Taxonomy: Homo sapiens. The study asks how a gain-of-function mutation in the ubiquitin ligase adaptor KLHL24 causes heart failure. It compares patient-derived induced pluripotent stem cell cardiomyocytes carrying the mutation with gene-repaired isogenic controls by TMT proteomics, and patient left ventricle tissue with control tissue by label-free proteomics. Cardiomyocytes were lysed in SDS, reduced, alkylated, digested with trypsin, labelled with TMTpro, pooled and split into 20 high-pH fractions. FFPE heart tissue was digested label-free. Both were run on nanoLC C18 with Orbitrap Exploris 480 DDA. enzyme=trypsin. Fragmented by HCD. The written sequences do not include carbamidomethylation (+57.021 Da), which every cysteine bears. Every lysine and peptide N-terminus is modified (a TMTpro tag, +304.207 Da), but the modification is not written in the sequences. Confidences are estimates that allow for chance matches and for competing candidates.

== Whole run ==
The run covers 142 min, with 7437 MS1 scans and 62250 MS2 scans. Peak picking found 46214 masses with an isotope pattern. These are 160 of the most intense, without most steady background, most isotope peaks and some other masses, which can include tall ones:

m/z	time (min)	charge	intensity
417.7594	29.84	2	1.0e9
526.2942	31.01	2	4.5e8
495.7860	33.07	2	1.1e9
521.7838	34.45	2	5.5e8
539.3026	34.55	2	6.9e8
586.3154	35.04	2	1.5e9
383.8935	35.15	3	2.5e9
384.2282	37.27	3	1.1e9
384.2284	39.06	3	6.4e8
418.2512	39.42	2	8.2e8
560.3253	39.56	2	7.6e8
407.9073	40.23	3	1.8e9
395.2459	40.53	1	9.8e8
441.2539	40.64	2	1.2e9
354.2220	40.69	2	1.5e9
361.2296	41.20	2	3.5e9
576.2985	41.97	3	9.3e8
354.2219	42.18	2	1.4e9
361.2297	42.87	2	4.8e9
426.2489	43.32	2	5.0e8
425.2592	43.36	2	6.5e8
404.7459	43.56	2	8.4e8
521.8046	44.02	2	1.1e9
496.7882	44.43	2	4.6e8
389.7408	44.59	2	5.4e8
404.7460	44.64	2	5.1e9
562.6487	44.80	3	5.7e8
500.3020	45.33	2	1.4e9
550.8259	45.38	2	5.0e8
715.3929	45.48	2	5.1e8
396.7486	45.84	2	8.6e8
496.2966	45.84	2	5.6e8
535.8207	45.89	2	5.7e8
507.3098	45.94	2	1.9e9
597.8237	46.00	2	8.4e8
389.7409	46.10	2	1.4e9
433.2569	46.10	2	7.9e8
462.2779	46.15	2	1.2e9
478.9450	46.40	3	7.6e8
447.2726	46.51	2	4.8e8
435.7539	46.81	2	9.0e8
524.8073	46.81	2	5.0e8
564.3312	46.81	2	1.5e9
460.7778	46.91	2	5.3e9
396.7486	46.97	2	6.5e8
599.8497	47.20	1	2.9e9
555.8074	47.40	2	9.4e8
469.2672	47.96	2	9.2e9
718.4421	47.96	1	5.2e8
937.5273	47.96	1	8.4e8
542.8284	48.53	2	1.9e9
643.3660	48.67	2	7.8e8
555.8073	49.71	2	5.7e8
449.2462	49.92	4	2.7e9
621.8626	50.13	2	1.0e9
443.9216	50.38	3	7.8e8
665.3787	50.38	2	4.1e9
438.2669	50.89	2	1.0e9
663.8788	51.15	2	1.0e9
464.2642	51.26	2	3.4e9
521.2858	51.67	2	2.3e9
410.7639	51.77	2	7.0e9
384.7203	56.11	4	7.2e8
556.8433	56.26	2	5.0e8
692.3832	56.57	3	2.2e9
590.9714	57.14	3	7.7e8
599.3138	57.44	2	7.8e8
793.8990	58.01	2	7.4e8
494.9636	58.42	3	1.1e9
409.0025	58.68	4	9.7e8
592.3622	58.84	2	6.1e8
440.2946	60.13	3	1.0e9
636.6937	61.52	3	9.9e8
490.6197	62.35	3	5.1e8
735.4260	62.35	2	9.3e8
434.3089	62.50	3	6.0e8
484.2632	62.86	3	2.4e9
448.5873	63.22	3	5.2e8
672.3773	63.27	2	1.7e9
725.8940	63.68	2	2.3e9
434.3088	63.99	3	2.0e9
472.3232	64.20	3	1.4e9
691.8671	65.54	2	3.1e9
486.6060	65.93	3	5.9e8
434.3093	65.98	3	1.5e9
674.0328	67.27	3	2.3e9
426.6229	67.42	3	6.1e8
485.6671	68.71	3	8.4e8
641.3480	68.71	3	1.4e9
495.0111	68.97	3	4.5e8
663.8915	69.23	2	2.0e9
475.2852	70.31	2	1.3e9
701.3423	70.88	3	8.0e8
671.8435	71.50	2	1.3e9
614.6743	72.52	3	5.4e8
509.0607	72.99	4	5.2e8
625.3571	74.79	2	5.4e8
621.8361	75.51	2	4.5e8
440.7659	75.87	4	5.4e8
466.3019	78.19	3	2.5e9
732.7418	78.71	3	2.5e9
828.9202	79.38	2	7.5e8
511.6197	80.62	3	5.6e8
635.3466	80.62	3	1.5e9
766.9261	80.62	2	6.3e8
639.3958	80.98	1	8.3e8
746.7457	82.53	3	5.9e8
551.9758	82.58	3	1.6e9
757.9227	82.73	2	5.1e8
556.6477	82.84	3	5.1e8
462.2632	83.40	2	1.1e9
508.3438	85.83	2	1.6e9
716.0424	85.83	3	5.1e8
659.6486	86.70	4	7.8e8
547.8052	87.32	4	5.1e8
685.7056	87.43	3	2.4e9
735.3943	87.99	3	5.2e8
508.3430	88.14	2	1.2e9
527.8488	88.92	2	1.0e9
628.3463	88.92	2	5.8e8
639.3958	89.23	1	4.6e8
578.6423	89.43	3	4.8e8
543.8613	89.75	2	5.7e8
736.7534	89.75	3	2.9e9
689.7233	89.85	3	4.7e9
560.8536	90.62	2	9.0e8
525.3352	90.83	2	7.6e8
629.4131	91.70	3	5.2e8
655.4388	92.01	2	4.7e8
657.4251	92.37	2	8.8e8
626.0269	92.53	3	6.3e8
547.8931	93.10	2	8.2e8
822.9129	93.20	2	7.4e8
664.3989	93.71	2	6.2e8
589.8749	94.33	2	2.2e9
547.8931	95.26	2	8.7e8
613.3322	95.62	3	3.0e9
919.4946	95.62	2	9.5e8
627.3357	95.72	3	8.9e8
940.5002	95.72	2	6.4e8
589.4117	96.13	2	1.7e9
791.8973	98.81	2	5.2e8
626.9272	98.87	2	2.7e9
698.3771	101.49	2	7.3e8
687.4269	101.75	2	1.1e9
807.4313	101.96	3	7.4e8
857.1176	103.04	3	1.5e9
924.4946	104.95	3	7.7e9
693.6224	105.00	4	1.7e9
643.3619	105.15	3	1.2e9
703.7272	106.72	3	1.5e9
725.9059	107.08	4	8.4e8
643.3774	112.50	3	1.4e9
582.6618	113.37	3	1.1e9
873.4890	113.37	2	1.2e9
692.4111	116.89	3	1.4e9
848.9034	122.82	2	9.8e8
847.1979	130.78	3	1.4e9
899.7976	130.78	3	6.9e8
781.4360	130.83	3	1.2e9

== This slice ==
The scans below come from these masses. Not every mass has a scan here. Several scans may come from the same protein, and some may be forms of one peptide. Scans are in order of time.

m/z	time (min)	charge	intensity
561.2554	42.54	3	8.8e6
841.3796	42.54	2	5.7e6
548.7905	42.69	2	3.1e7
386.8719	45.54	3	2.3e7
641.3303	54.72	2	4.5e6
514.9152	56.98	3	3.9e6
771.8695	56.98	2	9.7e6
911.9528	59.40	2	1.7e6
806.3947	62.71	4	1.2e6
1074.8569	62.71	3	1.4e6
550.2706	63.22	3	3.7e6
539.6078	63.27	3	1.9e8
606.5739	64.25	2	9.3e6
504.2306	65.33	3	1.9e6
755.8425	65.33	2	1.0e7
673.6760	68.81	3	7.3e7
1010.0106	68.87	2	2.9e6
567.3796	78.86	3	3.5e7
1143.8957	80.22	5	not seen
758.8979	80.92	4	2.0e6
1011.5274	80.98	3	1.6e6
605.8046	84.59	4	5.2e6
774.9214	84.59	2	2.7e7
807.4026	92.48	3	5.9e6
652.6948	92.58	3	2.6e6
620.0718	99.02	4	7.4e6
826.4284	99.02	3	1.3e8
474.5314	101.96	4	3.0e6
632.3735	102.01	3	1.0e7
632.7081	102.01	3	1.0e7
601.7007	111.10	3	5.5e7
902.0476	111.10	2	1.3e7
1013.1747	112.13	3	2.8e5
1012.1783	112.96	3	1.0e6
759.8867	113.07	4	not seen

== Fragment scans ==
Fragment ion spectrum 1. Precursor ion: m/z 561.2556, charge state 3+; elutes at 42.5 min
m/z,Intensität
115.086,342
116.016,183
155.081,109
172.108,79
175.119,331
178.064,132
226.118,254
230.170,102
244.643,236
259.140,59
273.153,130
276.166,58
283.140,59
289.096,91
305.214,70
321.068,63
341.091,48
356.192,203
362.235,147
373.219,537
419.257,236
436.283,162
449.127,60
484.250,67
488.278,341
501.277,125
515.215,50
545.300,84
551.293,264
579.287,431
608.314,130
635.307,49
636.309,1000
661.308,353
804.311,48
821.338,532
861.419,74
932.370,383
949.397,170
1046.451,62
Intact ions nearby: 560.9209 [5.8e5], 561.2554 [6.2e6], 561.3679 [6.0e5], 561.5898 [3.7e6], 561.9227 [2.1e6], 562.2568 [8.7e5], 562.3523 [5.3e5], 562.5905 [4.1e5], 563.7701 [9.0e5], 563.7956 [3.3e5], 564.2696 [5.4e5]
What each peak is: 636.309 (b4), 373.219 (y3), 821.338 (y6), 579.287 (b3), 932.370 (y7-NH3), 661.308 (y5), 175.119 (y1), 551.293 (a3), 226.118 (int(PQ)), 419.257 (b2), 356.192 (y3-NH3), 949.397 (y7), 362.235 (b1), 608.314 (a4), 501.277 (y4), 155.081 (int(GP)), 289.096 (int(QC)), 861.419 (b6), 305.214 (whole tag), 484.250 (y4-NH3), 321.068 (int(CC)), 1046.451 (y8), 449.127 (int(QCC)), 259.140 (y2-NH3), 283.140 (int(GPQ)), 276.166 (y2), 515.215 (y8-NH3 2+), 804.311 (y6-NH3)
Proposed peptides:
#1 GGCGPQCCQPTR, almost certain, 99%

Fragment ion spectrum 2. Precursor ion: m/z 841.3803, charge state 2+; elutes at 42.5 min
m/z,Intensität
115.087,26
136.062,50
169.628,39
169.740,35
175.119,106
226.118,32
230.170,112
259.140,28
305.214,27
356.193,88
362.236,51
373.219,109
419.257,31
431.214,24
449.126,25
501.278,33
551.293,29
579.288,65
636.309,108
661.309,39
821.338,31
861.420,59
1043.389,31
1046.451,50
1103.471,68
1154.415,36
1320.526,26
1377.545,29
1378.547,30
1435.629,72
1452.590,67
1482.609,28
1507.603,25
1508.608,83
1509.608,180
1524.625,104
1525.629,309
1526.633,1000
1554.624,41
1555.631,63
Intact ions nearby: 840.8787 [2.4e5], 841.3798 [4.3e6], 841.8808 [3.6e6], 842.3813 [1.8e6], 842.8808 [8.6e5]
The same neutral mass as scan 1, in a different charge state and at about the same time. Shared peaks include scan 1's b4, b6, y1, y3, y4, y5, y6 and y8.
What each peak is: 373.219 (y3), 636.309 (b4), 175.119 (y1), 356.193 (y3-NH3), 1103.471 (y9), 579.288 (b3), 861.420 (b6), 362.236 (b1), 1046.451 (y8), 661.309 (y5), 501.278 (y4), 821.338 (y6), 419.257 (b2), 551.293 (a3), 259.140 (y2-NH3), 305.214 (whole tag), 1320.526 (y11), 449.126 (int(QCC))
Proposed peptides:
#1 GGCGPQCCQPTR, almost certain, 99%

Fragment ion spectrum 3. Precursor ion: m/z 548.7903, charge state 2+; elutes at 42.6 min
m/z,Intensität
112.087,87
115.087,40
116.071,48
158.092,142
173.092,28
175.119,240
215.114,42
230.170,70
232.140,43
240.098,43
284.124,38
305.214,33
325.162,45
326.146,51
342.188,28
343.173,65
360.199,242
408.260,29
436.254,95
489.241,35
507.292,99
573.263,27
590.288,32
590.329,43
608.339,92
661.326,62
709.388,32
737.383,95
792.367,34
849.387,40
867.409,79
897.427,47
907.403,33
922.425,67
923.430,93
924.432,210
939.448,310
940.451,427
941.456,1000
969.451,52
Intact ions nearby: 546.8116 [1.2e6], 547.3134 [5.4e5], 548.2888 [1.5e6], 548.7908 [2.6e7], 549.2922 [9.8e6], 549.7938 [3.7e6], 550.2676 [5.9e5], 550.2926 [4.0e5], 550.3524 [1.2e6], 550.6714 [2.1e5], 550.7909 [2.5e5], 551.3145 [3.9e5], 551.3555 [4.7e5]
What each peak is: 360.199 (y3), 175.119 (y1), 158.092 (y1-NH3), 507.292 (b2), 737.383 (b4), 436.254 (b1), 608.339 (b3), 112.087 (imm. R-NH3), 343.173 (y3-NH3), 661.326 (y6), 232.140 (y2), 590.329 (b3-H2O), 215.114 (y2-NH3), 489.241 (y4), 305.214 (whole tag), 590.288 (y5), 709.388 (a4), 408.260 (a1), 342.188 (y3-H2O), 573.263 (y5-NH3)
Proposed peptides:
#1 MATEQGR, almost certain, 99%

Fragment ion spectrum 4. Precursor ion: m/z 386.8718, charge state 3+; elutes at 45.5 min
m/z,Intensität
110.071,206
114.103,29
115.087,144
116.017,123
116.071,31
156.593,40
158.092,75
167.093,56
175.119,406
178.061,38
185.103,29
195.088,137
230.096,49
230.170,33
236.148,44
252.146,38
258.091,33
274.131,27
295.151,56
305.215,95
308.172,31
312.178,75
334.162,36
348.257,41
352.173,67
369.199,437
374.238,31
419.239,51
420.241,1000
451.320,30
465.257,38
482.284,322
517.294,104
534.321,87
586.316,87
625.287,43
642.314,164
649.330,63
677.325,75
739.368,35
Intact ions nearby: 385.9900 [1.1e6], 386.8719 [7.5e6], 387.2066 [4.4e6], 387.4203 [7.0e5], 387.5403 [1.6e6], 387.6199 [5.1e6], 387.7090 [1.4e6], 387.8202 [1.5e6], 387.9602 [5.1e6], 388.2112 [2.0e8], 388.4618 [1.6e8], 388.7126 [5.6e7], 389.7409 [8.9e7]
What each peak is: 420.241 (b1), 369.199 (y3), 175.119 (y1), 482.284 (y4), 110.071 (imm. H), 642.314 (y5), 195.088 (int(GH)), 517.294 (b2), 305.215 (whole tag), 312.178 (y2), 677.325 (b3), 158.092 (y1-NH3), 352.173 (y3-NH3), 649.330 (a3), 295.151 (y2-NH3), 167.093 (int(GH-CO)), 230.096 (int(PC-CO)), 625.287 (y5-NH3), 156.593 (y2 2+), 465.257 (y4-NH3), 739.368 (y6), 258.091 (int(PC)), 308.172 (int(LGH)), 185.103 (y3 2+)
Proposed peptides:
#1 DPCLGHR, almost certain, 99%

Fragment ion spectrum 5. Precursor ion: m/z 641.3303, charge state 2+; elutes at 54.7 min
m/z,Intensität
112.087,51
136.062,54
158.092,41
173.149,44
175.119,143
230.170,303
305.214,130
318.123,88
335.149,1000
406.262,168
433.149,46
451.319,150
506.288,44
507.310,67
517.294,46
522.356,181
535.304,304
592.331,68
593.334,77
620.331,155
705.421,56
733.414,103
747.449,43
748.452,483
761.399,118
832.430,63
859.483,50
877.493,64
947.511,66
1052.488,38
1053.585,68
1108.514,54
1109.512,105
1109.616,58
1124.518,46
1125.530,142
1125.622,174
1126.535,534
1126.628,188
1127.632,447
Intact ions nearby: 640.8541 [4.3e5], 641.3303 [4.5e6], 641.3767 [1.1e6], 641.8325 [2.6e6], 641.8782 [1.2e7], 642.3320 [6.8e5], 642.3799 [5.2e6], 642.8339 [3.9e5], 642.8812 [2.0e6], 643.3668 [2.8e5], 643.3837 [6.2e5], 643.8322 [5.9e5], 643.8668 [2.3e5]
What each peak is: 335.149 (y2), 620.331 (b3), 175.119 (y1), 305.214 (whole tag), 733.414 (b4), 318.123 (y2-NH3), 592.331 (a3), 947.511 (b6), 705.421 (a4), 112.087 (imm. R-NH3), 433.149 (y3-NH3), 506.288 (b2), 158.092 (y1-NH3)
Proposed peptides:
#1 SNNIVDCR, almost certain, 99%

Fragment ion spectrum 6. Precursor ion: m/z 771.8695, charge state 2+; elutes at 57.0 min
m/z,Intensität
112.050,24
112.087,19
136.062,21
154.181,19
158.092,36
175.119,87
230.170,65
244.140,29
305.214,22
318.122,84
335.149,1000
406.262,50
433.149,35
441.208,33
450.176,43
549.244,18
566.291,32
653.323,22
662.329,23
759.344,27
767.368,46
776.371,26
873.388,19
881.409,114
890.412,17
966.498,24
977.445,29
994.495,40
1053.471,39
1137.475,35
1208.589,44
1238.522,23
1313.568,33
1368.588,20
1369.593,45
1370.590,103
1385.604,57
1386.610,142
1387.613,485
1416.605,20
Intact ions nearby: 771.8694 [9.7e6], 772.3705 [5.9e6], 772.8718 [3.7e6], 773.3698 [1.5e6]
Relative to scan 5, this peptide measures about 261.08 Da heavier. Shared peaks include that scan's y1 and y2. Shifted by that mass: that scan's b2 to 767.368 (b4 here), b3 to 881.409 (b5 here), b4 to 994.495 (b6 here), b6 to 1208.589 (b8 here).
What each peak is: 335.149 (y2), 881.409 (b5), 175.119 (y1), 318.122 (y2-NH3), 406.262 (b1), 767.368 (b4), 1208.589 (b8), 450.176 (y3), 994.495 (b6), 158.092 (y1-NH3), 433.149 (y3-NH3), 1137.475 (y9), 566.291 (b2), 977.445 (y8), 759.344 (y6-NH3), 776.371 (y6), 966.498 (a6), 662.329 (y5), 305.214 (whole tag), 653.323 (b3), 873.388 (y7-NH3), 112.087 (imm. R-NH3), 549.244 (y4), 890.412 (y7)
Proposed peptides:
#1 TCSNNIVDCR, almost certain, 99%

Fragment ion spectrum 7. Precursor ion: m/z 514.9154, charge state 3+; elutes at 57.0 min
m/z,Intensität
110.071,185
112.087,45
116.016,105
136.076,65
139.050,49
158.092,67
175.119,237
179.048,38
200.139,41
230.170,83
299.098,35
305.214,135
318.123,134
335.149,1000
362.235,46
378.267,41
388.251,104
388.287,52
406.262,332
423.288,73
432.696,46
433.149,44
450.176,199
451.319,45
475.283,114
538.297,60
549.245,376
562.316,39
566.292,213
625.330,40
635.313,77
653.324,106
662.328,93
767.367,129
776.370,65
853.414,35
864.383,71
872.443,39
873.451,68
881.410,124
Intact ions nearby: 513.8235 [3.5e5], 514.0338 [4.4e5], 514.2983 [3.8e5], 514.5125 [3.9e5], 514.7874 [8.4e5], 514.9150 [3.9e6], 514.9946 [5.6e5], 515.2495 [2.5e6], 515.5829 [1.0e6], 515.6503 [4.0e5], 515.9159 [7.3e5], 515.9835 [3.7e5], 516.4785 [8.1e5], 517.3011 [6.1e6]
Same neutral mass as scan 6, in a different charge state and at about the same time. Recurring here: scan 6's b4, b5, y1, y2, y3, y4, y5 and y6.
What each peak is: 335.149 (y2), 549.245 (y4), 406.262 (b1), 175.119 (y1), 566.292 (b2), 450.176 (y3), 305.214 (whole tag), 318.123 (y2-NH3), 767.367 (b4), 881.410 (b5), 653.324 (b3), 662.328 (y5), 635.313 (b3-H2O), 864.383 (b5-NH3), 158.092 (y1-NH3), 776.370 (y6), 538.297 (a2), 112.087 (imm. R-NH3), 433.149 (y3-NH3), 378.267 (a1), 625.330 (a3), 853.414 (a5)
Proposed peptides:
#1 TCSNNIVDCR, almost certain, 99%

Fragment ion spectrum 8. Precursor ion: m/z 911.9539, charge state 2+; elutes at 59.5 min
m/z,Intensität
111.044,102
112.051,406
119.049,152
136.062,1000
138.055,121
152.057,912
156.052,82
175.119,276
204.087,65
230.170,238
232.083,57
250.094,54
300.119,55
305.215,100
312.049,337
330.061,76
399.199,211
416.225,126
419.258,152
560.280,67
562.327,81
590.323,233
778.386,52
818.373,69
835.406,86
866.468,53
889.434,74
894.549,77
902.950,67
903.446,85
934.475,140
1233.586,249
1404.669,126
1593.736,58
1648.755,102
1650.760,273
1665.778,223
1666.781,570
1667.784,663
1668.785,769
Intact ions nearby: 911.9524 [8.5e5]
What each peak is: 175.119 (y1), 1233.586 (y13), 590.323 (b3), 399.199 (y4-NH3), 419.258 (b1), 934.475 (y10), 416.225 (y4), 305.215 (whole tag), 835.406 (y9), 903.446 (parent-NH3 2+), 562.327 (a3), 889.434 (b6), 818.373 (y9-NH3), 902.950 (parent-H2O 2+), 560.280 (y6), 300.119 (int(P(+15.99)GE)), 778.386 (y8)
Proposed peptides:
#1 NGNP(+15.99)GEVGFAGSP(+15.99)GAR, more likely than not, 70%

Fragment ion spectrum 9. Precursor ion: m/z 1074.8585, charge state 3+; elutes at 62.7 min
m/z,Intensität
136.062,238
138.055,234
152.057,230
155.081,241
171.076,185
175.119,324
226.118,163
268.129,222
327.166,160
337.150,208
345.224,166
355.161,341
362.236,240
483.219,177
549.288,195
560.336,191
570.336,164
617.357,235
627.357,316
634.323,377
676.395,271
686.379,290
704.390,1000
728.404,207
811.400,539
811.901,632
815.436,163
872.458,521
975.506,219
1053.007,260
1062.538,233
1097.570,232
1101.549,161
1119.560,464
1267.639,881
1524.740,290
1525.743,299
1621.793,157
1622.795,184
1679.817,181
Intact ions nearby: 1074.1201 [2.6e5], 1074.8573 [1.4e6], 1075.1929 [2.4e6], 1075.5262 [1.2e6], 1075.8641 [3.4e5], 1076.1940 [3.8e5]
What each peak is: 704.390 (b5), 1267.639 (y13), 811.901 (y17 2+ M+1), 811.400 (y17 2+), 872.458 (y9), 1119.560 (b10), 634.323 (y13 2+), 355.161 (int(SGPP(+15.99))), 175.119 (y1), 627.357 (y6), 1525.743 (y16 M+1), 686.379 (b5-H2O), 1524.740 (y16), 676.395 (a5), 155.081 (int(GP)), 362.236 (b1), 617.357 (b4), 1062.538 (b9), 1097.570 (y11), 268.129 (int(GPP(+15.99))), 975.506 (b8), 728.404 (y7), 549.288 (y11 2+), 560.336 (b3), 171.076 (int(P(+15.99)G)), 1622.795 (y17 M+1), 483.219 (int(PP(+15.99)GSAG)), 345.224 (y3), 570.336 (y5), 226.118 (int(PQ)), 815.436 (y8), 1101.549 (b10-H2O), 1621.793 (y17)
Proposed peptides:
#1 GPTGSP(+15.99)GTSGPP(+15.99)GSAGPP(+15.99)GSP(+15.99)GPQGSTGPQGIR, more likely than not, 70%

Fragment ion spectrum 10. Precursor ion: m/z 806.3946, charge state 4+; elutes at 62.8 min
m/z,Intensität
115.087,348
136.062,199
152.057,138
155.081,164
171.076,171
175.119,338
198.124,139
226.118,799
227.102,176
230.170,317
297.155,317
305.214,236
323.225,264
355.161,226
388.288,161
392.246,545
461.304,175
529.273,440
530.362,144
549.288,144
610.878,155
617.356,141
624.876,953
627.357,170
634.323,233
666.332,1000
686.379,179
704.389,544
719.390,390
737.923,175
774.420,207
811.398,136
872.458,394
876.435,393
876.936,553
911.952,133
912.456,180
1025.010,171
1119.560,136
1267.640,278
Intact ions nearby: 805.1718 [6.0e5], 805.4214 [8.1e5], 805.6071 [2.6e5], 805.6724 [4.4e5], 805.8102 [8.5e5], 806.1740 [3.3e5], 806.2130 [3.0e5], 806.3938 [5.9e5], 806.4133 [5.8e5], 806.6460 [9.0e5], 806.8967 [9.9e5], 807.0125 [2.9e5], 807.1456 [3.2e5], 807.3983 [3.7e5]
What each peak is: 226.118 (int(AGP)), 704.389 (b5), 872.458 (y9), 175.119 (y1), 1267.640 (y13), 305.214 (whole tag), 634.323 (y13 2+), 355.161 (int(SGPP(+15.99))), 686.379 (b5-H2O), 627.357 (y6), 549.288 (y11 2+), 617.356 (b4), 1119.560 (b10), 811.398 (y17 2+)
Proposed peptides:
#1 GPTGSP(+15.99)GTSGPP(+15.99)GSAGPP(+15.99)GSP(+15.99)GPQGSTGPQGIR, less likely, 35%

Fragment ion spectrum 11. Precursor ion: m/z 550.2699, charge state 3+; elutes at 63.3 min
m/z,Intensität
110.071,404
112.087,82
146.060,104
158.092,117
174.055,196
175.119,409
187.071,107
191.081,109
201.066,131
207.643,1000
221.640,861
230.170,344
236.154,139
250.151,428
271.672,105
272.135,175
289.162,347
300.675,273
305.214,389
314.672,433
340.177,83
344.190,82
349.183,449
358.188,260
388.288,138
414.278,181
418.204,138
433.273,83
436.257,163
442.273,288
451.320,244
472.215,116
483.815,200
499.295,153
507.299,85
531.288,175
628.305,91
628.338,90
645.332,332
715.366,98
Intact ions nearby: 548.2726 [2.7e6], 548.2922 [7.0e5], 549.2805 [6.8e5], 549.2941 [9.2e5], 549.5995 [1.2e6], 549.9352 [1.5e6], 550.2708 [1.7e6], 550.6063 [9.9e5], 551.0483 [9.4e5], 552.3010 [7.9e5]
What each peak is: 221.640 (b1 2+), 349.183 (b4-H2O 2+), 314.672 (b3 2+), 250.151 (b2 2+), 175.119 (y1), 110.071 (imm. H), 305.214 (whole tag), 289.162 (y2), 645.332 (y5), 442.273 (b1), 358.188 (b4 2+), 414.278 (a1), 531.288 (y4), 272.135 (y2-NH3), 499.295 (b2), 418.204 (y3), 158.092 (y1-NH3), 187.071 (int(GE)), 715.366 (b4), 628.305 (y5-NH3), 628.338 (b3), 112.087 (imm. R-NH3)
Proposed peptides:
#1 HGESAW(+31.99)NLENR, highly likely, 90%

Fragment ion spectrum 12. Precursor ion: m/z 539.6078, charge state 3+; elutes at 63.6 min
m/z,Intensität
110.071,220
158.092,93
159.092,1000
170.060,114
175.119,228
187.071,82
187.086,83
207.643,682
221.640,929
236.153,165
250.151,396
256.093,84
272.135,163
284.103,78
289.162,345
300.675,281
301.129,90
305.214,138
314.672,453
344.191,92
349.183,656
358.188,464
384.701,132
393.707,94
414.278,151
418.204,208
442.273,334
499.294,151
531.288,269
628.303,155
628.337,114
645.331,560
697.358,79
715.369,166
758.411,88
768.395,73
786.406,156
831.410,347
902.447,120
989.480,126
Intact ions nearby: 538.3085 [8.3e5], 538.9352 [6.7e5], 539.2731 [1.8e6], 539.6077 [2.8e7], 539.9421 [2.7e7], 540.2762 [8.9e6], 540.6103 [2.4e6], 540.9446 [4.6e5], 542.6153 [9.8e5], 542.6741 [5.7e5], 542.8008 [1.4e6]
Against scan 11, this peptide measures about 31.99 Da lighter. Shared peaks include scan 11's b3 2+, b4, b4 2+, y1, y2, y3, y4 and y5.
What each peak is: 159.092 (imm. W), 221.640 (b1 2+), 349.183 (b4-H2O 2+), 645.331 (y5), 358.188 (b4 2+), 314.672 (b3 2+), 250.151 (b2 2+), 831.410 (y6), 289.162 (y2), 442.273 (b1), 531.288 (y4), 175.119 (y1), 110.071 (imm. H), 418.204 (y3), 715.369 (b4), 272.135 (y2-NH3), 786.406 (b5), 628.303 (y5-NH3), 414.278 (a1), 499.294 (b2), 305.214 (whole tag), 384.701 (b5-H2O 2+), 989.480 (y8), 902.447 (y7), 628.337 (b3), 393.707 (b5 2+), 158.092 (y1-NH3), 301.129 (int(WN)), 758.411 (a5), 187.071 (int(GE)), 697.358 (b4-H2O), 768.395 (b5-H2O)
Proposed peptides:
#1 HGESAWNLENR, almost certain, 99%

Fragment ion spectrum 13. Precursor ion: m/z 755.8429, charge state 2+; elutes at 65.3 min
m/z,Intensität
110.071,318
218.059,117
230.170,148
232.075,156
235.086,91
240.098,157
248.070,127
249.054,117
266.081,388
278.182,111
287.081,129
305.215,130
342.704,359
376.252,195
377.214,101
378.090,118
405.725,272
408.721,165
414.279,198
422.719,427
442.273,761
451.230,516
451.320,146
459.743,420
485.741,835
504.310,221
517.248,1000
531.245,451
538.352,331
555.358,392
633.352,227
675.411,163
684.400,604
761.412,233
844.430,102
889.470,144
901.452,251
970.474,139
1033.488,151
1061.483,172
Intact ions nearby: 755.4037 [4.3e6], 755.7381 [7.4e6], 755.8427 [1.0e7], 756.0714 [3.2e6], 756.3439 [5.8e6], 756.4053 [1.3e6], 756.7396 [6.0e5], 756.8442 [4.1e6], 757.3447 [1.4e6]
What each peak is: 442.273 (b1), 684.400 (b3), 451.230 (b5 2+), 531.245 (b6 2+), 555.358 (b2), 266.081 (y2), 110.071 (imm. H), 901.452 (b5), 414.279 (a1), 1061.483 (b6), 1033.488 (a6), 305.215 (whole tag), 248.070 (y2-H2O), 378.090 (int(CGC)), 844.430 (b4)
Proposed peptides:
#1 HLECGCLACS, almost certain, 99%
Probable second peptide in the scan: AQEQQQQMAELHSK, 3+, precursor 755.40. Ions: 451.320 (y1), 504.310 (b2), 538.352 (y2), 633.352 (b3), 675.411 (y3), 761.412 (b4), 889.470 (b5)

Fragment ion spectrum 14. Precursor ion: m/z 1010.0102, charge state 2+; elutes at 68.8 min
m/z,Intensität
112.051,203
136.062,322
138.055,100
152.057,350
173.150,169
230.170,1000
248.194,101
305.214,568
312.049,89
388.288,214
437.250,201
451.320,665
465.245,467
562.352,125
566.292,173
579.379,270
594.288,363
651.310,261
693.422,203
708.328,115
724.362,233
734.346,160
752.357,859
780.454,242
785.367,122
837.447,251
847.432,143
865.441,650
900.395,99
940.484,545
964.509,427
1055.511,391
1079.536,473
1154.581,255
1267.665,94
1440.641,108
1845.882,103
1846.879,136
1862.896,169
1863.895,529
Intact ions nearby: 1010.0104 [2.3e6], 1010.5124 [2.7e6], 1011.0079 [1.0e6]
What each peak is: 752.357 (b4), 451.320 (y1), 865.441 (b5), 305.214 (whole tag), 940.484 (y5), 1079.536 (b7), 465.245 (b1), 964.509 (b6), 1055.511 (y6), 594.288 (b2), 579.379 (y2), 651.310 (b3), 1154.581 (y7), 837.447 (a5), 780.454 (y4), 724.362 (a4), 693.422 (y3), 437.250 (a1), 566.292 (a2), 734.346 (b4-H2O), 847.432 (b5-H2O), 562.352 (y2-NH3), 1440.641 (b10), 1267.665 (y8)
Proposed peptides:
#1 CEGTIVDCSNQK, almost certain, 99%

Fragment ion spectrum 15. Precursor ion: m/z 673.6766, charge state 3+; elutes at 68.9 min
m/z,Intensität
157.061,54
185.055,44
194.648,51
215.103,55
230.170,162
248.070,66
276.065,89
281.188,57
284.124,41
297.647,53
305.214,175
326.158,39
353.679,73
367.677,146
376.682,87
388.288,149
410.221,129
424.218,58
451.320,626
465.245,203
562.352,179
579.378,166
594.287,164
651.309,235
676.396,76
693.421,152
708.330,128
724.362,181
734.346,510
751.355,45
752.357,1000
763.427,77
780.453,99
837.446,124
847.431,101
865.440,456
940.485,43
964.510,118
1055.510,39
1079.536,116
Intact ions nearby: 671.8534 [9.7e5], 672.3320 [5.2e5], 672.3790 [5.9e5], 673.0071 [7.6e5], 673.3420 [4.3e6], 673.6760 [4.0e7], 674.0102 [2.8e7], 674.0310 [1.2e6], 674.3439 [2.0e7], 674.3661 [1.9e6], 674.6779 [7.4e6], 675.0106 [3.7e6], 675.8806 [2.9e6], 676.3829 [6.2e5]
Same neutral mass as scan 14, in a different charge state and at about the same time. The peaks in common include that scan's b6, b7, y1, y2, y3, y4, y5 and y6.
What each peak is: 752.357 (b4), 451.320 (y1), 734.346 (b4-H2O), 865.440 (b5), 651.309 (b3), 465.245 (b1), 724.362 (a4), 562.352 (y2-NH3), 305.214 (whole tag), 579.378 (y2), 594.287 (b2), 693.421 (y3), 837.446 (a5), 964.510 (b6), 1079.536 (b7), 847.431 (b5-H2O), 780.453 (y4), 276.065 (int(DC)), 763.427 (y4-NH3), 676.396 (y3-NH3), 248.070 (int(CS)), 215.103 (int(VD)), 940.485 (y5), 1055.510 (y6)
Proposed peptides:
#1 CEGTIVDCSNQK, almost certain, 99%

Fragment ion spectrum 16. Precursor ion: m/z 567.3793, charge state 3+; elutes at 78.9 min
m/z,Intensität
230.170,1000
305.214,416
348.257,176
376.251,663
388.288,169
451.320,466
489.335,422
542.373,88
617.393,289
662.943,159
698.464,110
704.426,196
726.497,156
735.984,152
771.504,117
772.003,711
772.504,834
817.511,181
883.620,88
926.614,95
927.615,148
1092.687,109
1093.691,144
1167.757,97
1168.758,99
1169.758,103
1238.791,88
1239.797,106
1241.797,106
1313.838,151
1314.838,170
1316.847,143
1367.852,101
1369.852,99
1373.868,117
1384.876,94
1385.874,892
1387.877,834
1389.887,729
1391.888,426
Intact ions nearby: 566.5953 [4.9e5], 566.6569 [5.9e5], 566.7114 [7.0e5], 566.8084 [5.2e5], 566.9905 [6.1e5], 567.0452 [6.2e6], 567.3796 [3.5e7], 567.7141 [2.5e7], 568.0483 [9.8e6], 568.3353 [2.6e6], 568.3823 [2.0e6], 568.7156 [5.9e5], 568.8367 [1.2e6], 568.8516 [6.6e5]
What each peak is: 376.251 (b1), 451.320 (y1), 489.335 (b2), 305.214 (whole tag), 617.393 (b3), 704.426 (b4), 817.511 (b5), 348.257 (a1), 662.943 (y6 2+), 883.620 (y2), 542.373 (y4 2+)
Proposed peptides:
#1 AIQSLKK, almost certain, 99%

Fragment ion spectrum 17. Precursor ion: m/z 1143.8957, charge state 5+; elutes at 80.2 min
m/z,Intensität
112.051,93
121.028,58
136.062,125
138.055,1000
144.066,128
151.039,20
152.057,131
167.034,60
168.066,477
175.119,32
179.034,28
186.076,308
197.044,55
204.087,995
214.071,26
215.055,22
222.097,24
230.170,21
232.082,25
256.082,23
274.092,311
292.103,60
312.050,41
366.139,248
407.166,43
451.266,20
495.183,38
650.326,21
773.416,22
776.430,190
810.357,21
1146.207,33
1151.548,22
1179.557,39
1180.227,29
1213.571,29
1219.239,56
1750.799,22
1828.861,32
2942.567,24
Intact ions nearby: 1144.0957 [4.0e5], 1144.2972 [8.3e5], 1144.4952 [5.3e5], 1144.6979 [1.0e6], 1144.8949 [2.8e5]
What each peak is: 138.055 (HexNAc fragment oxonium), 204.087 (HexNAc oxonium), 168.066 (HexNAc-2H2O oxonium), 274.092 (NeuAc-H2O oxonium), 186.076 (HexNAc-H2O oxonium), 366.139 (HexHexNAc oxonium), 776.430 (y6), 144.066 (HexNAc fragment oxonium), 292.103 (NeuAc oxonium), 1219.239 (Y1 3+), 175.119 (y1), 1213.571 (y18-NH3 2+), 1151.548 (Y0 3+), 810.357 (b4), 650.326 (b3), 451.266 (y3)
Proposed peptides:
#1 CNACLSSPCKNNGTCTQDPVELYR, glycosylated (about 2263 Da of glycan, composition uncertain), highly likely, 90%

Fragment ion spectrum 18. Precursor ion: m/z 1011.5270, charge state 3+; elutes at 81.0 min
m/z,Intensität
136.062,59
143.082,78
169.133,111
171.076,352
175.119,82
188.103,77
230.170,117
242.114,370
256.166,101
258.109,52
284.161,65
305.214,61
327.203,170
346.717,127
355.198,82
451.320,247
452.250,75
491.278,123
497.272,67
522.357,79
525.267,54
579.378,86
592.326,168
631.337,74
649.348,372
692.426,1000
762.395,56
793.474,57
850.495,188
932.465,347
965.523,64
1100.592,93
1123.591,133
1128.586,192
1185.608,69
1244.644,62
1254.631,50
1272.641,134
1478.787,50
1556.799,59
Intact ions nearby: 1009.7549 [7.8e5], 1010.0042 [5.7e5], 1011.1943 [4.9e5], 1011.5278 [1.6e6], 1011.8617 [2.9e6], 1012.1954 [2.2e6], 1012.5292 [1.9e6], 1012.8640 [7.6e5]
What each peak is: 692.426 (y4), 649.348 (b4), 242.114 (int(P(+15.99)GA)), 171.076 (int(GP(+15.99))), 932.465 (b7), 451.320 (y1), 1128.586 (b9), 850.495 (y6), 592.326 (b3), 1272.641 (b11), 1123.591 (y9), 346.717 (y4 2+), 491.278 (b2), 1100.592 (a9), 579.378 (y3), 355.198 (int(LP(+15.99)GA)), 522.357 (y2), 143.082 (int(GP(+15.99)-CO)), 631.337 (b4-H2O), 1185.608 (b10), 284.161 (int(P(+15.99)GL)), 965.523 (y7), 1244.644 (a11), 305.214 (whole tag), 793.474 (y5), 762.395 (b5), 525.267 (int(P(+15.99)GLP(+15.99)GA)), 258.109 (int(GSP(+15.99))), 1254.631 (b11-H2O)
Proposed peptides:
#1 GETGP(+15.99)P(+15.99)GPVGSP(+15.99)GLP(+15.99)GAIGTDGTP(+15.99)GAK, more likely than not, 75%

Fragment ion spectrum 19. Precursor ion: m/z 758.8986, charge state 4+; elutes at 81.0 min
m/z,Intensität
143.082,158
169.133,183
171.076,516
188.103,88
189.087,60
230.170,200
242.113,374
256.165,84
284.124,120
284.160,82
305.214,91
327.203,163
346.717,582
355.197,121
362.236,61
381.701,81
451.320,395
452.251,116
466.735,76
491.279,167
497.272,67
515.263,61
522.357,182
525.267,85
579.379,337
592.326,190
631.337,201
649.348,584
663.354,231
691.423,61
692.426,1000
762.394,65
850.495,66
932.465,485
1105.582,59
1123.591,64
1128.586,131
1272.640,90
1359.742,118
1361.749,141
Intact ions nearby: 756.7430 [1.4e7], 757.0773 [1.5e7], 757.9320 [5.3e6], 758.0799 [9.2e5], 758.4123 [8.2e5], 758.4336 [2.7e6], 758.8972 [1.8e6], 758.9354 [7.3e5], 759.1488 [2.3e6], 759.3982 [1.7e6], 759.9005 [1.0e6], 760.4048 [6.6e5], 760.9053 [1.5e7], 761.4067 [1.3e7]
What each peak is: 692.426 (y4), 649.348 (b4), 346.717 (y4 2+), 171.076 (int(GP(+15.99))), 932.465 (b7), 451.320 (y1), 242.113 (int(P(+15.99)GA)), 579.379 (y3), 631.337 (b4-H2O), 592.326 (b3), 522.357 (y2), 491.279 (b2), 143.082 (int(GP(+15.99)-CO)), 1128.586 (b9), 355.197 (int(LP(+15.99)GA)), 284.124 (int(GP(+15.99)P(+15.99))), 305.214 (whole tag), 1272.640 (b11), 525.267 (int(P(+15.99)GLP(+15.99)GA)), 284.160 (int(P(+15.99)GL)), 850.495 (y6), 762.394 (b5), 1123.591 (y9), 362.236 (b1), 1105.582 (y9-H2O)
Proposed peptides:
#1 GETGP(+15.99)P(+15.99)GPVGSP(+15.99)GLP(+15.99)GAIGTDGTP(+15.99)GAK, more likely than not, 75%

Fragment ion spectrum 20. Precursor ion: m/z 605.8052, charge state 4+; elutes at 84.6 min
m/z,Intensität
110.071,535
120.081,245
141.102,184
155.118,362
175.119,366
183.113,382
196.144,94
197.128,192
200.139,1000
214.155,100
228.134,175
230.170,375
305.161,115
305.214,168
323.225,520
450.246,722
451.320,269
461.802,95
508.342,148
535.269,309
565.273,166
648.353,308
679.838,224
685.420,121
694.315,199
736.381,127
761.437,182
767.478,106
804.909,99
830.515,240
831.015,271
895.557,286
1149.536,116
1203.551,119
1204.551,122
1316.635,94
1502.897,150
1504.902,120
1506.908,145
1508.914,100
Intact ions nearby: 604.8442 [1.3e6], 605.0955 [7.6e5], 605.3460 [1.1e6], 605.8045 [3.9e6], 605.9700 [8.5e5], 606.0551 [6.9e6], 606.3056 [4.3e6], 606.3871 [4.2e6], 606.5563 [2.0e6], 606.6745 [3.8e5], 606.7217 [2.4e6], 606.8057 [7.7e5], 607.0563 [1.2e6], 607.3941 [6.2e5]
What each peak is: 450.246 (y4), 110.071 (imm. H), 175.119 (y1), 120.081 (imm. F), 694.315 (y6), 305.214 (whole tag), 565.273 (y5), 1149.536 (y10-H2O), 305.161 (y2-NH3)
Proposed peptides:
#1 NLQLDNNHISCIEDGAFR, about even, 60%

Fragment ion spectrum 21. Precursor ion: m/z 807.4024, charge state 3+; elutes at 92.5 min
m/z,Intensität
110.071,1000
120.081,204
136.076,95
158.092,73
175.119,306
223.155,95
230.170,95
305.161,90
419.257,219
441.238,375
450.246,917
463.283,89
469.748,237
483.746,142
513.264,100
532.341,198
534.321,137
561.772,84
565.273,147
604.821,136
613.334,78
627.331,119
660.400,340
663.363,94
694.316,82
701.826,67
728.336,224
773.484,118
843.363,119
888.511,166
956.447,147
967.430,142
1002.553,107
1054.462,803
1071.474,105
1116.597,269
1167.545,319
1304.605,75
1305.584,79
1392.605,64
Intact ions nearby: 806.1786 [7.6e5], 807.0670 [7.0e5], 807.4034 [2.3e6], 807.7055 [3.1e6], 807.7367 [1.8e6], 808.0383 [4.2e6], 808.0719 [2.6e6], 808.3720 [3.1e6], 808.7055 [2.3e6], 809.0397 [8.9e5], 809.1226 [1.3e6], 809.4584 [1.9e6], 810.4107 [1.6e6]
What each peak is: 110.071 (imm. H), 450.246 (y4), 1054.462 (y9), 660.400 (b3), 1167.545 (y10), 175.119 (y1), 1116.597 (b7), 419.257 (b1), 120.081 (imm. F), 532.341 (b2), 888.511 (b5), 565.273 (y5), 967.430 (y8), 627.331 (b8 2+), 773.484 (b4), 1002.553 (b6), 305.161 (y2-NH3), 694.316 (y6), 1304.605 (y11), 158.092 (y1-NH3)
Proposed peptides:
#1 NLQLDNNHISCIEDGAFR, almost certain, 99%

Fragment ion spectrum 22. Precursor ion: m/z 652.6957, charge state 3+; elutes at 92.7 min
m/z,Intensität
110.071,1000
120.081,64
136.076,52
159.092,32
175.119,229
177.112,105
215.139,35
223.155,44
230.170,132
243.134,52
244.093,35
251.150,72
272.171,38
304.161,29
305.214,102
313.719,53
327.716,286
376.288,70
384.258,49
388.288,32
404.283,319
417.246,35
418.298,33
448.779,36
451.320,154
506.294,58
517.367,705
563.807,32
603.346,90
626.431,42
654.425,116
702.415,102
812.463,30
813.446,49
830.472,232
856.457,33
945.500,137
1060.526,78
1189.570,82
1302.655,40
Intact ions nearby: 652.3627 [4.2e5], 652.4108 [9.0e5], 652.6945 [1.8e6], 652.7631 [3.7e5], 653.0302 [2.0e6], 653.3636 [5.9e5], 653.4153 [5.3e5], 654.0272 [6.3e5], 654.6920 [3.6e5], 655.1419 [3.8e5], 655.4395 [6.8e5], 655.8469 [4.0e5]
What each peak is: 110.071 (imm. H), 517.367 (b2), 404.283 (b1), 327.716 (b3 2+), 830.472 (y7), 175.119 (y1), 945.500 (y8), 654.425 (b3), 305.214 (whole tag), 702.415 (y6), 603.346 (y5), 1189.570 (y10), 1060.526 (y9), 251.150 (int(LH)), 376.288 (a1), 506.294 (b6 2+), 243.134 (int(LE)), 813.446 (y7-NH3), 384.258 (b4 2+), 223.155 (int(LH-CO)), 626.431 (a3), 1302.655 (y11), 448.779 (b5 2+), 244.093 (int(N(+0.98)Q)), 417.246 (y3), 215.139 (int(LE-CO)), 563.807 (b7 2+), 812.463 (y7-H2O), 304.161 (y2)
Proposed peptides:
#1 VLHLEDN(+0.98)QVSVIER, almost certain, 99%

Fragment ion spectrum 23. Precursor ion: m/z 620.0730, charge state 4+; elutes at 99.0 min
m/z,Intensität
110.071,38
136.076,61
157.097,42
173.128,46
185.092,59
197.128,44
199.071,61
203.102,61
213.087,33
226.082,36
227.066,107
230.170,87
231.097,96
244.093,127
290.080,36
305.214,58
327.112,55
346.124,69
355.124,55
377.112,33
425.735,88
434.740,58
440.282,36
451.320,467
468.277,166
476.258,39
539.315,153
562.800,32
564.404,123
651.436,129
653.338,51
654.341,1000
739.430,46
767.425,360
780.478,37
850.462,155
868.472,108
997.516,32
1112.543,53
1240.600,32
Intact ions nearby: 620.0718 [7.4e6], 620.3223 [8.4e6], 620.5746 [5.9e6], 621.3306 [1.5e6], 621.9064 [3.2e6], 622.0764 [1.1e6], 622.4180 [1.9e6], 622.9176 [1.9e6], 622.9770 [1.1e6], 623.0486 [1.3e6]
What each peak is: 654.341 (b3), 451.320 (y1), 767.425 (b4), 468.277 (b1), 850.462 (b5-H2O), 539.315 (b2), 651.436 (y3), 244.093 (int(DQ)), 564.404 (y2), 868.472 (b5), 231.097 (int(TE)), 346.124 (int(TED)), 136.076 (imm. Y), 203.102 (int(TE-CO)), 185.092 (int(PS)), 305.214 (whole tag), 1112.543 (b7), 739.430 (a4), 157.097 (int(PS-CO)), 780.478 (y4), 440.282 (a1), 290.080 (int(CE)), 213.087 (int(TE-H2O)), 377.112 (int(SCE)), 997.516 (b6), 562.800 (y7 2+), 1240.600 (b8)
Proposed peptides:
#1 YADLTEDQLPSCESLK, almost certain, 99%

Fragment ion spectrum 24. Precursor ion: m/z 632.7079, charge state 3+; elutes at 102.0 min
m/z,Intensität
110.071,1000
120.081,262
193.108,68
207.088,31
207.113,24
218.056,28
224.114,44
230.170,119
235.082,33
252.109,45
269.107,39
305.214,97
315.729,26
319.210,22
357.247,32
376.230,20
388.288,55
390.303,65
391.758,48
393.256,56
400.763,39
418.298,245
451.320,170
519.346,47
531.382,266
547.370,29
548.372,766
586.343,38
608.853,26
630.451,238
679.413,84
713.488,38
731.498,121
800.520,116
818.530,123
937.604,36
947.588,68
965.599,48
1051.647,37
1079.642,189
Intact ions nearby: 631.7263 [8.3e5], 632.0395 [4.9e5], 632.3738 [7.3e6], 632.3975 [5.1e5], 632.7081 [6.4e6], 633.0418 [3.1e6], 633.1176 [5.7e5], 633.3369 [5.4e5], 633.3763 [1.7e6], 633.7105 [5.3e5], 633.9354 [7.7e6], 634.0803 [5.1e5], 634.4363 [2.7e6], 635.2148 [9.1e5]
What each peak is: 110.071 (imm. H), 548.372 (y2), 531.382 (b2), 120.081 (imm. F), 418.298 (b1), 630.451 (b3), 1079.642 (b7), 451.320 (y1), 818.530 (b5), 731.498 (b4), 800.520 (b5-H2O), 305.214 (whole tag), 679.413 (y3), 947.588 (b6-H2O), 390.303 (a1), 965.599 (b6), 252.109 (int(NH)), 224.114 (int(NH-CO)), 269.107 (int(HM)), 713.488 (b4-H2O), 1051.647 (a7), 937.604 (a6), 608.853 (b8 2+)
Proposed peptides:
#1 ILVTSFNHMPK with an M+1 precursor, almost certain, 99%

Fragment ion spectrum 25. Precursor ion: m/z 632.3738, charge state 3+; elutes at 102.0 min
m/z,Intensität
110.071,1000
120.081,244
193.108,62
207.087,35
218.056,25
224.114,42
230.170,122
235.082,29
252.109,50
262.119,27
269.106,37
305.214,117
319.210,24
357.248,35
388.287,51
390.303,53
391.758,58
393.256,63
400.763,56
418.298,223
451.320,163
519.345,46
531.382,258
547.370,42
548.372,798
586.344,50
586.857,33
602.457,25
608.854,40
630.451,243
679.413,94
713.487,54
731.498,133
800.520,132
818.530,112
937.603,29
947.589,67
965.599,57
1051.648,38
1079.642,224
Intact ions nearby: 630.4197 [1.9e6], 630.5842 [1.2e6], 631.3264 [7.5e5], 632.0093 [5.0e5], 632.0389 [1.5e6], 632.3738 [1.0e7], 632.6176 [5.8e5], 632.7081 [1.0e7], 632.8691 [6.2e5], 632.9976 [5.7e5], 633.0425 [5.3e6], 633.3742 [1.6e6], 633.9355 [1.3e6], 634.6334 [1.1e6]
What each peak is: 110.071 (imm. H), 548.372 (y2), 531.382 (b2), 120.081 (imm. F), 630.451 (b3), 1079.642 (b7), 418.298 (b1), 451.320 (y1), 731.498 (b4), 800.520 (b5-H2O), 305.214 (whole tag), 818.530 (b5), 679.413 (y3), 947.589 (b6-H2O), 965.599 (b6), 713.487 (b4-H2O), 390.303 (a1), 252.109 (int(NH)), 224.114 (int(NH-CO)), 608.854 (b8 2+), 1051.648 (a7), 269.106 (int(HM)), 937.603 (a6), 262.119 (int(FN)), 602.457 (a3)
Proposed peptides:
#1 ILVTSFNHMPK, almost certain, 99%

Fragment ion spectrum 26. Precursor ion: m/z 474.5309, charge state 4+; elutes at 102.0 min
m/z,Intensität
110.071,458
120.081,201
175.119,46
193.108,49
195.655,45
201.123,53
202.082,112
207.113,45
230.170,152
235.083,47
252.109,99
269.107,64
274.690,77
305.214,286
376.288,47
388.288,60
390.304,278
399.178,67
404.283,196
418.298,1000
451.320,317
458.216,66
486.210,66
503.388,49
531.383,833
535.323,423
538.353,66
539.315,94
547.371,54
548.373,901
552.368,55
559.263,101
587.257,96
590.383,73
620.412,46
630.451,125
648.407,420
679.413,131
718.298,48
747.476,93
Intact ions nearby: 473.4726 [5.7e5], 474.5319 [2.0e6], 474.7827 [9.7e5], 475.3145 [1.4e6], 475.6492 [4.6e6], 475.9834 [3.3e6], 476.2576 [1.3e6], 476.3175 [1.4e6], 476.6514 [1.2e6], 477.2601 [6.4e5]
The same neutral mass as scan 25, in a different charge state and at about the same time. The peaks in common include scan 25's b1, b2, b3, y1, y2 and y3.
What each peak is: 418.298 (b1), 548.373 (y2), 531.383 (b2), 110.071 (imm. H), 451.320 (y1), 305.214 (whole tag), 390.304 (a1), 120.081 (imm. F), 679.413 (y3), 630.451 (b3), 252.109 (int(NH)), 274.690 (y2 2+), 399.178 (int(FNH)), 486.210 (int(SFNH)), 269.107 (int(HM)), 201.123 (int(VT)), 503.388 (a2)
Proposed peptides:
#1 ILVTSFNHMPK, almost certain, 99%

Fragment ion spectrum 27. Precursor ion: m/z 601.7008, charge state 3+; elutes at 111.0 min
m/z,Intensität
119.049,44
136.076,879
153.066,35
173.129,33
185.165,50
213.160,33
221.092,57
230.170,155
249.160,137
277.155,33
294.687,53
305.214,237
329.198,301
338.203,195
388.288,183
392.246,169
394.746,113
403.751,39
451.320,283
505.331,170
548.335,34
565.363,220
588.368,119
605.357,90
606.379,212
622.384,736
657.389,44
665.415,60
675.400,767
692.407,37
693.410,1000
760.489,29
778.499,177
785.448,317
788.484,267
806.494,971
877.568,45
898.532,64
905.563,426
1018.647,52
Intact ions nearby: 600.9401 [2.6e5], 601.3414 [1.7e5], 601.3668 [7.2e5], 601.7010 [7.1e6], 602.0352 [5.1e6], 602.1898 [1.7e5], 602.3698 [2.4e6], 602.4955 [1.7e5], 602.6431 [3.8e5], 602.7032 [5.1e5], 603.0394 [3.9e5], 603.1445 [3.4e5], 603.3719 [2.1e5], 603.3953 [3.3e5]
What each peak is: 693.410 (b4), 806.494 (b5), 136.076 (imm. Y), 675.400 (b4-H2O), 622.384 (y3), 905.563 (b6), 785.448 (y4), 451.320 (y1), 788.484 (b5-H2O), 305.214 (whole tag), 565.363 (y2), 606.379 (b3), 778.499 (a5), 505.331 (b2), 392.246 (b1), 249.160 (int(LY-CO)), 588.368 (b3-H2O), 605.357 (y3-NH3), 898.532 (y5), 665.415 (a4), 221.092 (int(YG)), 1018.647 (b7), 185.165 (int(LV-CO)), 877.568 (a6), 548.335 (y2-NH3), 277.155 (int(LY)), 213.160 (int(LV))
Proposed peptides:
#1 SLTSLVLYGNK, almost certain, 99%

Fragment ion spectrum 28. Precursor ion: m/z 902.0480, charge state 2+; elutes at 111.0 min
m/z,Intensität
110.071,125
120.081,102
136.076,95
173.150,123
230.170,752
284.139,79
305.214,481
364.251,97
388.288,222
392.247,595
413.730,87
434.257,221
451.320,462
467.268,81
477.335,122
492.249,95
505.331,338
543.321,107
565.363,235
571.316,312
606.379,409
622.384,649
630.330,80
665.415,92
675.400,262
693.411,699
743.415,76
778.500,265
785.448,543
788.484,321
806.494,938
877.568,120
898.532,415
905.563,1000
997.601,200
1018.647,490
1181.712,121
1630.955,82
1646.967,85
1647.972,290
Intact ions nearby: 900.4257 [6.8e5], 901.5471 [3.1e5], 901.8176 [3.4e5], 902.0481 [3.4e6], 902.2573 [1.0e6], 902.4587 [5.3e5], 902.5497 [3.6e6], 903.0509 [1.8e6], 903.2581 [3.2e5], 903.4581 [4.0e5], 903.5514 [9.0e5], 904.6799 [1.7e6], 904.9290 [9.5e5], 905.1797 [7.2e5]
The same neutral mass as scan 27, in a different charge state and at about the same time. Recurring here: that scan's b5, b6, b7, y1, y2, y3, y4 and y5.
What each peak is: 905.563 (b6), 806.494 (b5), 693.411 (b4), 622.384 (y3), 392.247 (b1), 785.448 (y4), 1018.647 (b7), 305.214 (whole tag), 451.320 (y1), 898.532 (y5), 606.379 (b3), 505.331 (b2), 788.484 (b5-H2O), 778.500 (a5), 675.400 (b4-H2O), 565.363 (y2), 997.601 (y6), 477.335 (a2), 1181.712 (b8), 877.568 (a6), 364.251 (a1), 136.076 (imm. Y), 665.415 (a4)
Proposed peptides:
#1 SLTSLVLYGNK, almost certain, 99%

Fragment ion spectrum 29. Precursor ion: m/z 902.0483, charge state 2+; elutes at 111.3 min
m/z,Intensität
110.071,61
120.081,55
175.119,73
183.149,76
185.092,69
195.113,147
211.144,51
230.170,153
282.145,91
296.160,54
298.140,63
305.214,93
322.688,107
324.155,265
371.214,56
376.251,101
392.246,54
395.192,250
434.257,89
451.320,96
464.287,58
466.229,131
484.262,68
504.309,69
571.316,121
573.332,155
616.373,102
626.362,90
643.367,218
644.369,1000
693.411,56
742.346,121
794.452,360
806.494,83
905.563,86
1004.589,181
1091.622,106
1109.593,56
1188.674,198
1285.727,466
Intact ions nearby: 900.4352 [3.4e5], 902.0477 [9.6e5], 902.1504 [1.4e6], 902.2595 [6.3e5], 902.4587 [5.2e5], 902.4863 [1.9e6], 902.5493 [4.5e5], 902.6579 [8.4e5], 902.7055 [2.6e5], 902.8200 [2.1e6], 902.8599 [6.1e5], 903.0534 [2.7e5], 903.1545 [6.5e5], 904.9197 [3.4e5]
Same precursor as scan 28 and at about the same time. Shared peaks include scan 28's b1, b4, b5, b6 and y1.
What each peak is: 451.320 (y1), 305.214 (whole tag), 905.563 (b6), 806.494 (b5), 693.411 (b4), 392.246 (b1)
Proposed peptides:
#1 SLTSLVLYGNK, highly likely, 90%

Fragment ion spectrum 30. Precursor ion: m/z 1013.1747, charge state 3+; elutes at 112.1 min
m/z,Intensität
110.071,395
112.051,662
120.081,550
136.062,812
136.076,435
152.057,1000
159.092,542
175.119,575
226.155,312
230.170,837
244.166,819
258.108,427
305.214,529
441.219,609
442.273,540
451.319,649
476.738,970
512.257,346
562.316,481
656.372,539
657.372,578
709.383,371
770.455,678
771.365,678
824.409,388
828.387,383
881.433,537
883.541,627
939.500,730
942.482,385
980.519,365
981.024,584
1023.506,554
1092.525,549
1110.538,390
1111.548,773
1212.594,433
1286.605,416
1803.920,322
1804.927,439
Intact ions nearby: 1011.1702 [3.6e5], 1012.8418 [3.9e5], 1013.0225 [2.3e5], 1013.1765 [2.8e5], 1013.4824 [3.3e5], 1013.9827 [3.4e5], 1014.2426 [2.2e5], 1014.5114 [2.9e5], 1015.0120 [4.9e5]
What each peak is: 1111.548 (y10), 939.500 (y8), 175.119 (y1), 1023.506 (b8), 120.081 (imm. F), 1092.525 (b9-H2O), 881.433 (b6), 305.214 (whole tag), 562.316 (b3), 1212.594 (y11), 110.071 (imm. H), 1110.538 (b9), 824.409 (b5), 709.383 (b4)
Proposed peptides:
#1 EGAFDGAASVQELMLTGN(+0.98)QLETVHGR with an M+2 precursor, highly likely, 90%

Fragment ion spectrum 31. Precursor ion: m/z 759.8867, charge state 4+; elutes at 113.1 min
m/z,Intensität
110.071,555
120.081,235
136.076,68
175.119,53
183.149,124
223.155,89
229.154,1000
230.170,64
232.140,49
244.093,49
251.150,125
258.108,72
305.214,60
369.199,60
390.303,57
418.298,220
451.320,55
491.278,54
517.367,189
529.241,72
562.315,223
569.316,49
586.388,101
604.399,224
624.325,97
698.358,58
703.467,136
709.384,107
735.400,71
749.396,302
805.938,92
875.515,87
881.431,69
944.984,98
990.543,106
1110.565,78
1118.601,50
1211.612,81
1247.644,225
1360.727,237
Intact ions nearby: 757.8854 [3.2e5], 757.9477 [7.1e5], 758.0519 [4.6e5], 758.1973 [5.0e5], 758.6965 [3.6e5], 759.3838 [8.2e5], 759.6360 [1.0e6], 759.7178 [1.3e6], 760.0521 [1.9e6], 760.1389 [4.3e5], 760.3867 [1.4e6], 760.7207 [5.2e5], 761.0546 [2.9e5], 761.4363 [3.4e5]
What each peak is: 110.071 (imm. H), 120.081 (imm. F), 562.315 (b3), 709.384 (b4), 1211.612 (y11), 1110.565 (y10), 881.431 (b6), 305.214 (whole tag), 369.199 (y3), 698.358 (y6), 491.278 (b2), 175.119 (y1), 244.093 (int(DGA)), 569.316 (y5), 232.140 (y2)
Proposed peptides:
#1 EGAFDGAASVQELMLTGNQLETVHGR with an M+2 precursor, highly likely, 90%

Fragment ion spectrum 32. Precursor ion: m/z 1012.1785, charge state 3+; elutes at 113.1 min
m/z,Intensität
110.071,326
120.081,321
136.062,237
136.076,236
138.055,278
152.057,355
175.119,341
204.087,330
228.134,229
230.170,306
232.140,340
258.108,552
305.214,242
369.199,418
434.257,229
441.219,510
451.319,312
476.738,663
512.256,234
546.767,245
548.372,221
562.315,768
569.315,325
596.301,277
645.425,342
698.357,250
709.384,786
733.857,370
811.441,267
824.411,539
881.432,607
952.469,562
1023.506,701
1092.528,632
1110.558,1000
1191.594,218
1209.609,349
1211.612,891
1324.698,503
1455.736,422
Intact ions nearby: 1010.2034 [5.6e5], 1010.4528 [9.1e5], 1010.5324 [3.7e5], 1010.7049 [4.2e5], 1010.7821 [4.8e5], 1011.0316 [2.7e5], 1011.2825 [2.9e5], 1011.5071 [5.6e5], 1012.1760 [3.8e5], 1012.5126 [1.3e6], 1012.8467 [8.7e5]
What each peak is: 1211.612 (y11), 709.384 (b4), 562.315 (b3), 1023.506 (b8), 1092.528 (b9-H2O), 881.432 (b6), 952.469 (b7), 258.108 (int(QE)), 824.411 (b5), 1324.698 (y12), 1455.736 (y13), 369.199 (y3), 1209.609 (b10), 175.119 (y1), 232.140 (y2), 110.071 (imm. H), 569.315 (y5), 120.081 (imm. F), 811.441 (y7), 698.357 (y6), 305.214 (whole tag), 434.257 (b1), 228.134 (int(VQ)), 1191.594 (b10-H2O)
Proposed peptides:
#1 EGAFDGAASVQELMLTGNQLETVHGR, almost certain, 99%

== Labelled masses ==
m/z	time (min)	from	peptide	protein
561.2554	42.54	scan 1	GGCGPQCCQPTR	SLIT3
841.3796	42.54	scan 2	GGCGPQCCQPTR	SLIT3
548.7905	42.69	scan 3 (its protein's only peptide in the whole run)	MATEQGR	LTA4H (rests on one peptide)
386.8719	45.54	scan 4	DPCLGHR	SLIT3
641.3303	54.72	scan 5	SNNIVDCR	SLIT3 (or a close relative)
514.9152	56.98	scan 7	TCSNNIVDCR	SLIT3 (or a close relative)
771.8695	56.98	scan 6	TCSNNIVDCR	SLIT3 (or a close relative)
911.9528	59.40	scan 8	NGNP(+15.99)GEVGFAGSP(+15.99)GAR (uncertain)	COL5A2, if the peptide is right
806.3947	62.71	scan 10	GPTGSP(+15.99)GTSGPP(+15.99)GSAGPP(+15.99)GSP(+15.99)GPQGSTGPQGIR (only a guess)	COL5A2, if the peptide is right
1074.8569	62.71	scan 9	GPTGSP(+15.99)GTSGPP(+15.99)GSAGPP(+15.99)GSP(+15.99)GPQGSTGPQGIR (uncertain)	COL5A2, if the peptide is right
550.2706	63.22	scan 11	HGESAW(+31.99)NLENR	PGAM1
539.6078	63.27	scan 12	HGESAWNLENR	PGAM1
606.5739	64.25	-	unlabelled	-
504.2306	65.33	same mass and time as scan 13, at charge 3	HLECGCLACS	SLIT3
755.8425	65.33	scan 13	HLECGCLACS	SLIT3
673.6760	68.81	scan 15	CEGTIVDCSNQK	SLIT3
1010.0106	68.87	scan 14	CEGTIVDCSNQK	SLIT3
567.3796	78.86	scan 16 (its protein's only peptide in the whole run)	AIQSLKK	ATP5MGL (or a close relative) (rests on one peptide)
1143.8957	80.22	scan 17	CNACLSSPCKNNGTCTQDPVELYR plus an N-glycan near 2263 Da; its composition is open	SLIT3
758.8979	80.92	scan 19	GETGP(+15.99)P(+15.99)GPVGSP(+15.99)GLP(+15.99)GAIGTDGTP(+15.99)GAK (uncertain)	COL5A2, if the peptide is right
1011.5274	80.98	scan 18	GETGP(+15.99)P(+15.99)GPVGSP(+15.99)GLP(+15.99)GAIGTDGTP(+15.99)GAK (uncertain)	COL5A2, if the peptide is right
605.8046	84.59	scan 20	NLQLDNNHISCIEDGAFR (uncertain)	SLIT3, if the peptide is right
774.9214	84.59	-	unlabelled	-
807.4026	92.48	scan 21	NLQLDNNHISCIEDGAFR	SLIT3
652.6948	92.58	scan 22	VLHLEDN(+0.98)QVSVIER	SLIT3
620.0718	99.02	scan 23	YADLTEDQLPSCESLK	PGAM1
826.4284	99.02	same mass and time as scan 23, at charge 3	YADLTEDQLPSCESLK	PGAM1
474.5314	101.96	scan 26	ILVTSFNHMPK	SLIT3
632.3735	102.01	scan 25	ILVTSFNHMPK	SLIT3
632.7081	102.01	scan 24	ILVTSFNHMPK with an M+1 precursor	SLIT3
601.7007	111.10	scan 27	SLTSLVLYGNK	SLIT3
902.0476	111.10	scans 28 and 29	SLTSLVLYGNK	SLIT3
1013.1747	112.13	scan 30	EGAFDGAASVQELMLTGN(+0.98)QLETVHGR with an M+2 precursor	SLIT3
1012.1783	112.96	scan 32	EGAFDGAASVQELMLTGNQLETVHGR	SLIT3
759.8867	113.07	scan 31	EGAFDGAASVQELMLTGNQLETVHGR with an M+2 precursor	SLIT3

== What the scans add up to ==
- Scans 1, 2, 4, 5, 6, 7, 13, 14, 15, 17, 21, 22, 24, 25, 26, 27, 28, 29, 30, 31 and 32: 12 peptides of Slit homolog 3 protein (SLIT3, O75094). These scans cover residues 89-102, 161-178, 196-206, 285-294, 356-366, 511-522, 574-599, 917-940, 1370-1376, 1480-1491 and 1514-1523 of its 1523 residues. 2 of the peptides could also come from a close relative. Scan 20 may belong here too.
- Scans 11, 12 and 23: 2 peptides of Phosphoglycerate mutase 1 (PGAM1, P18669). These scans cover residues 11-21 and 142-157 of its 254 residues.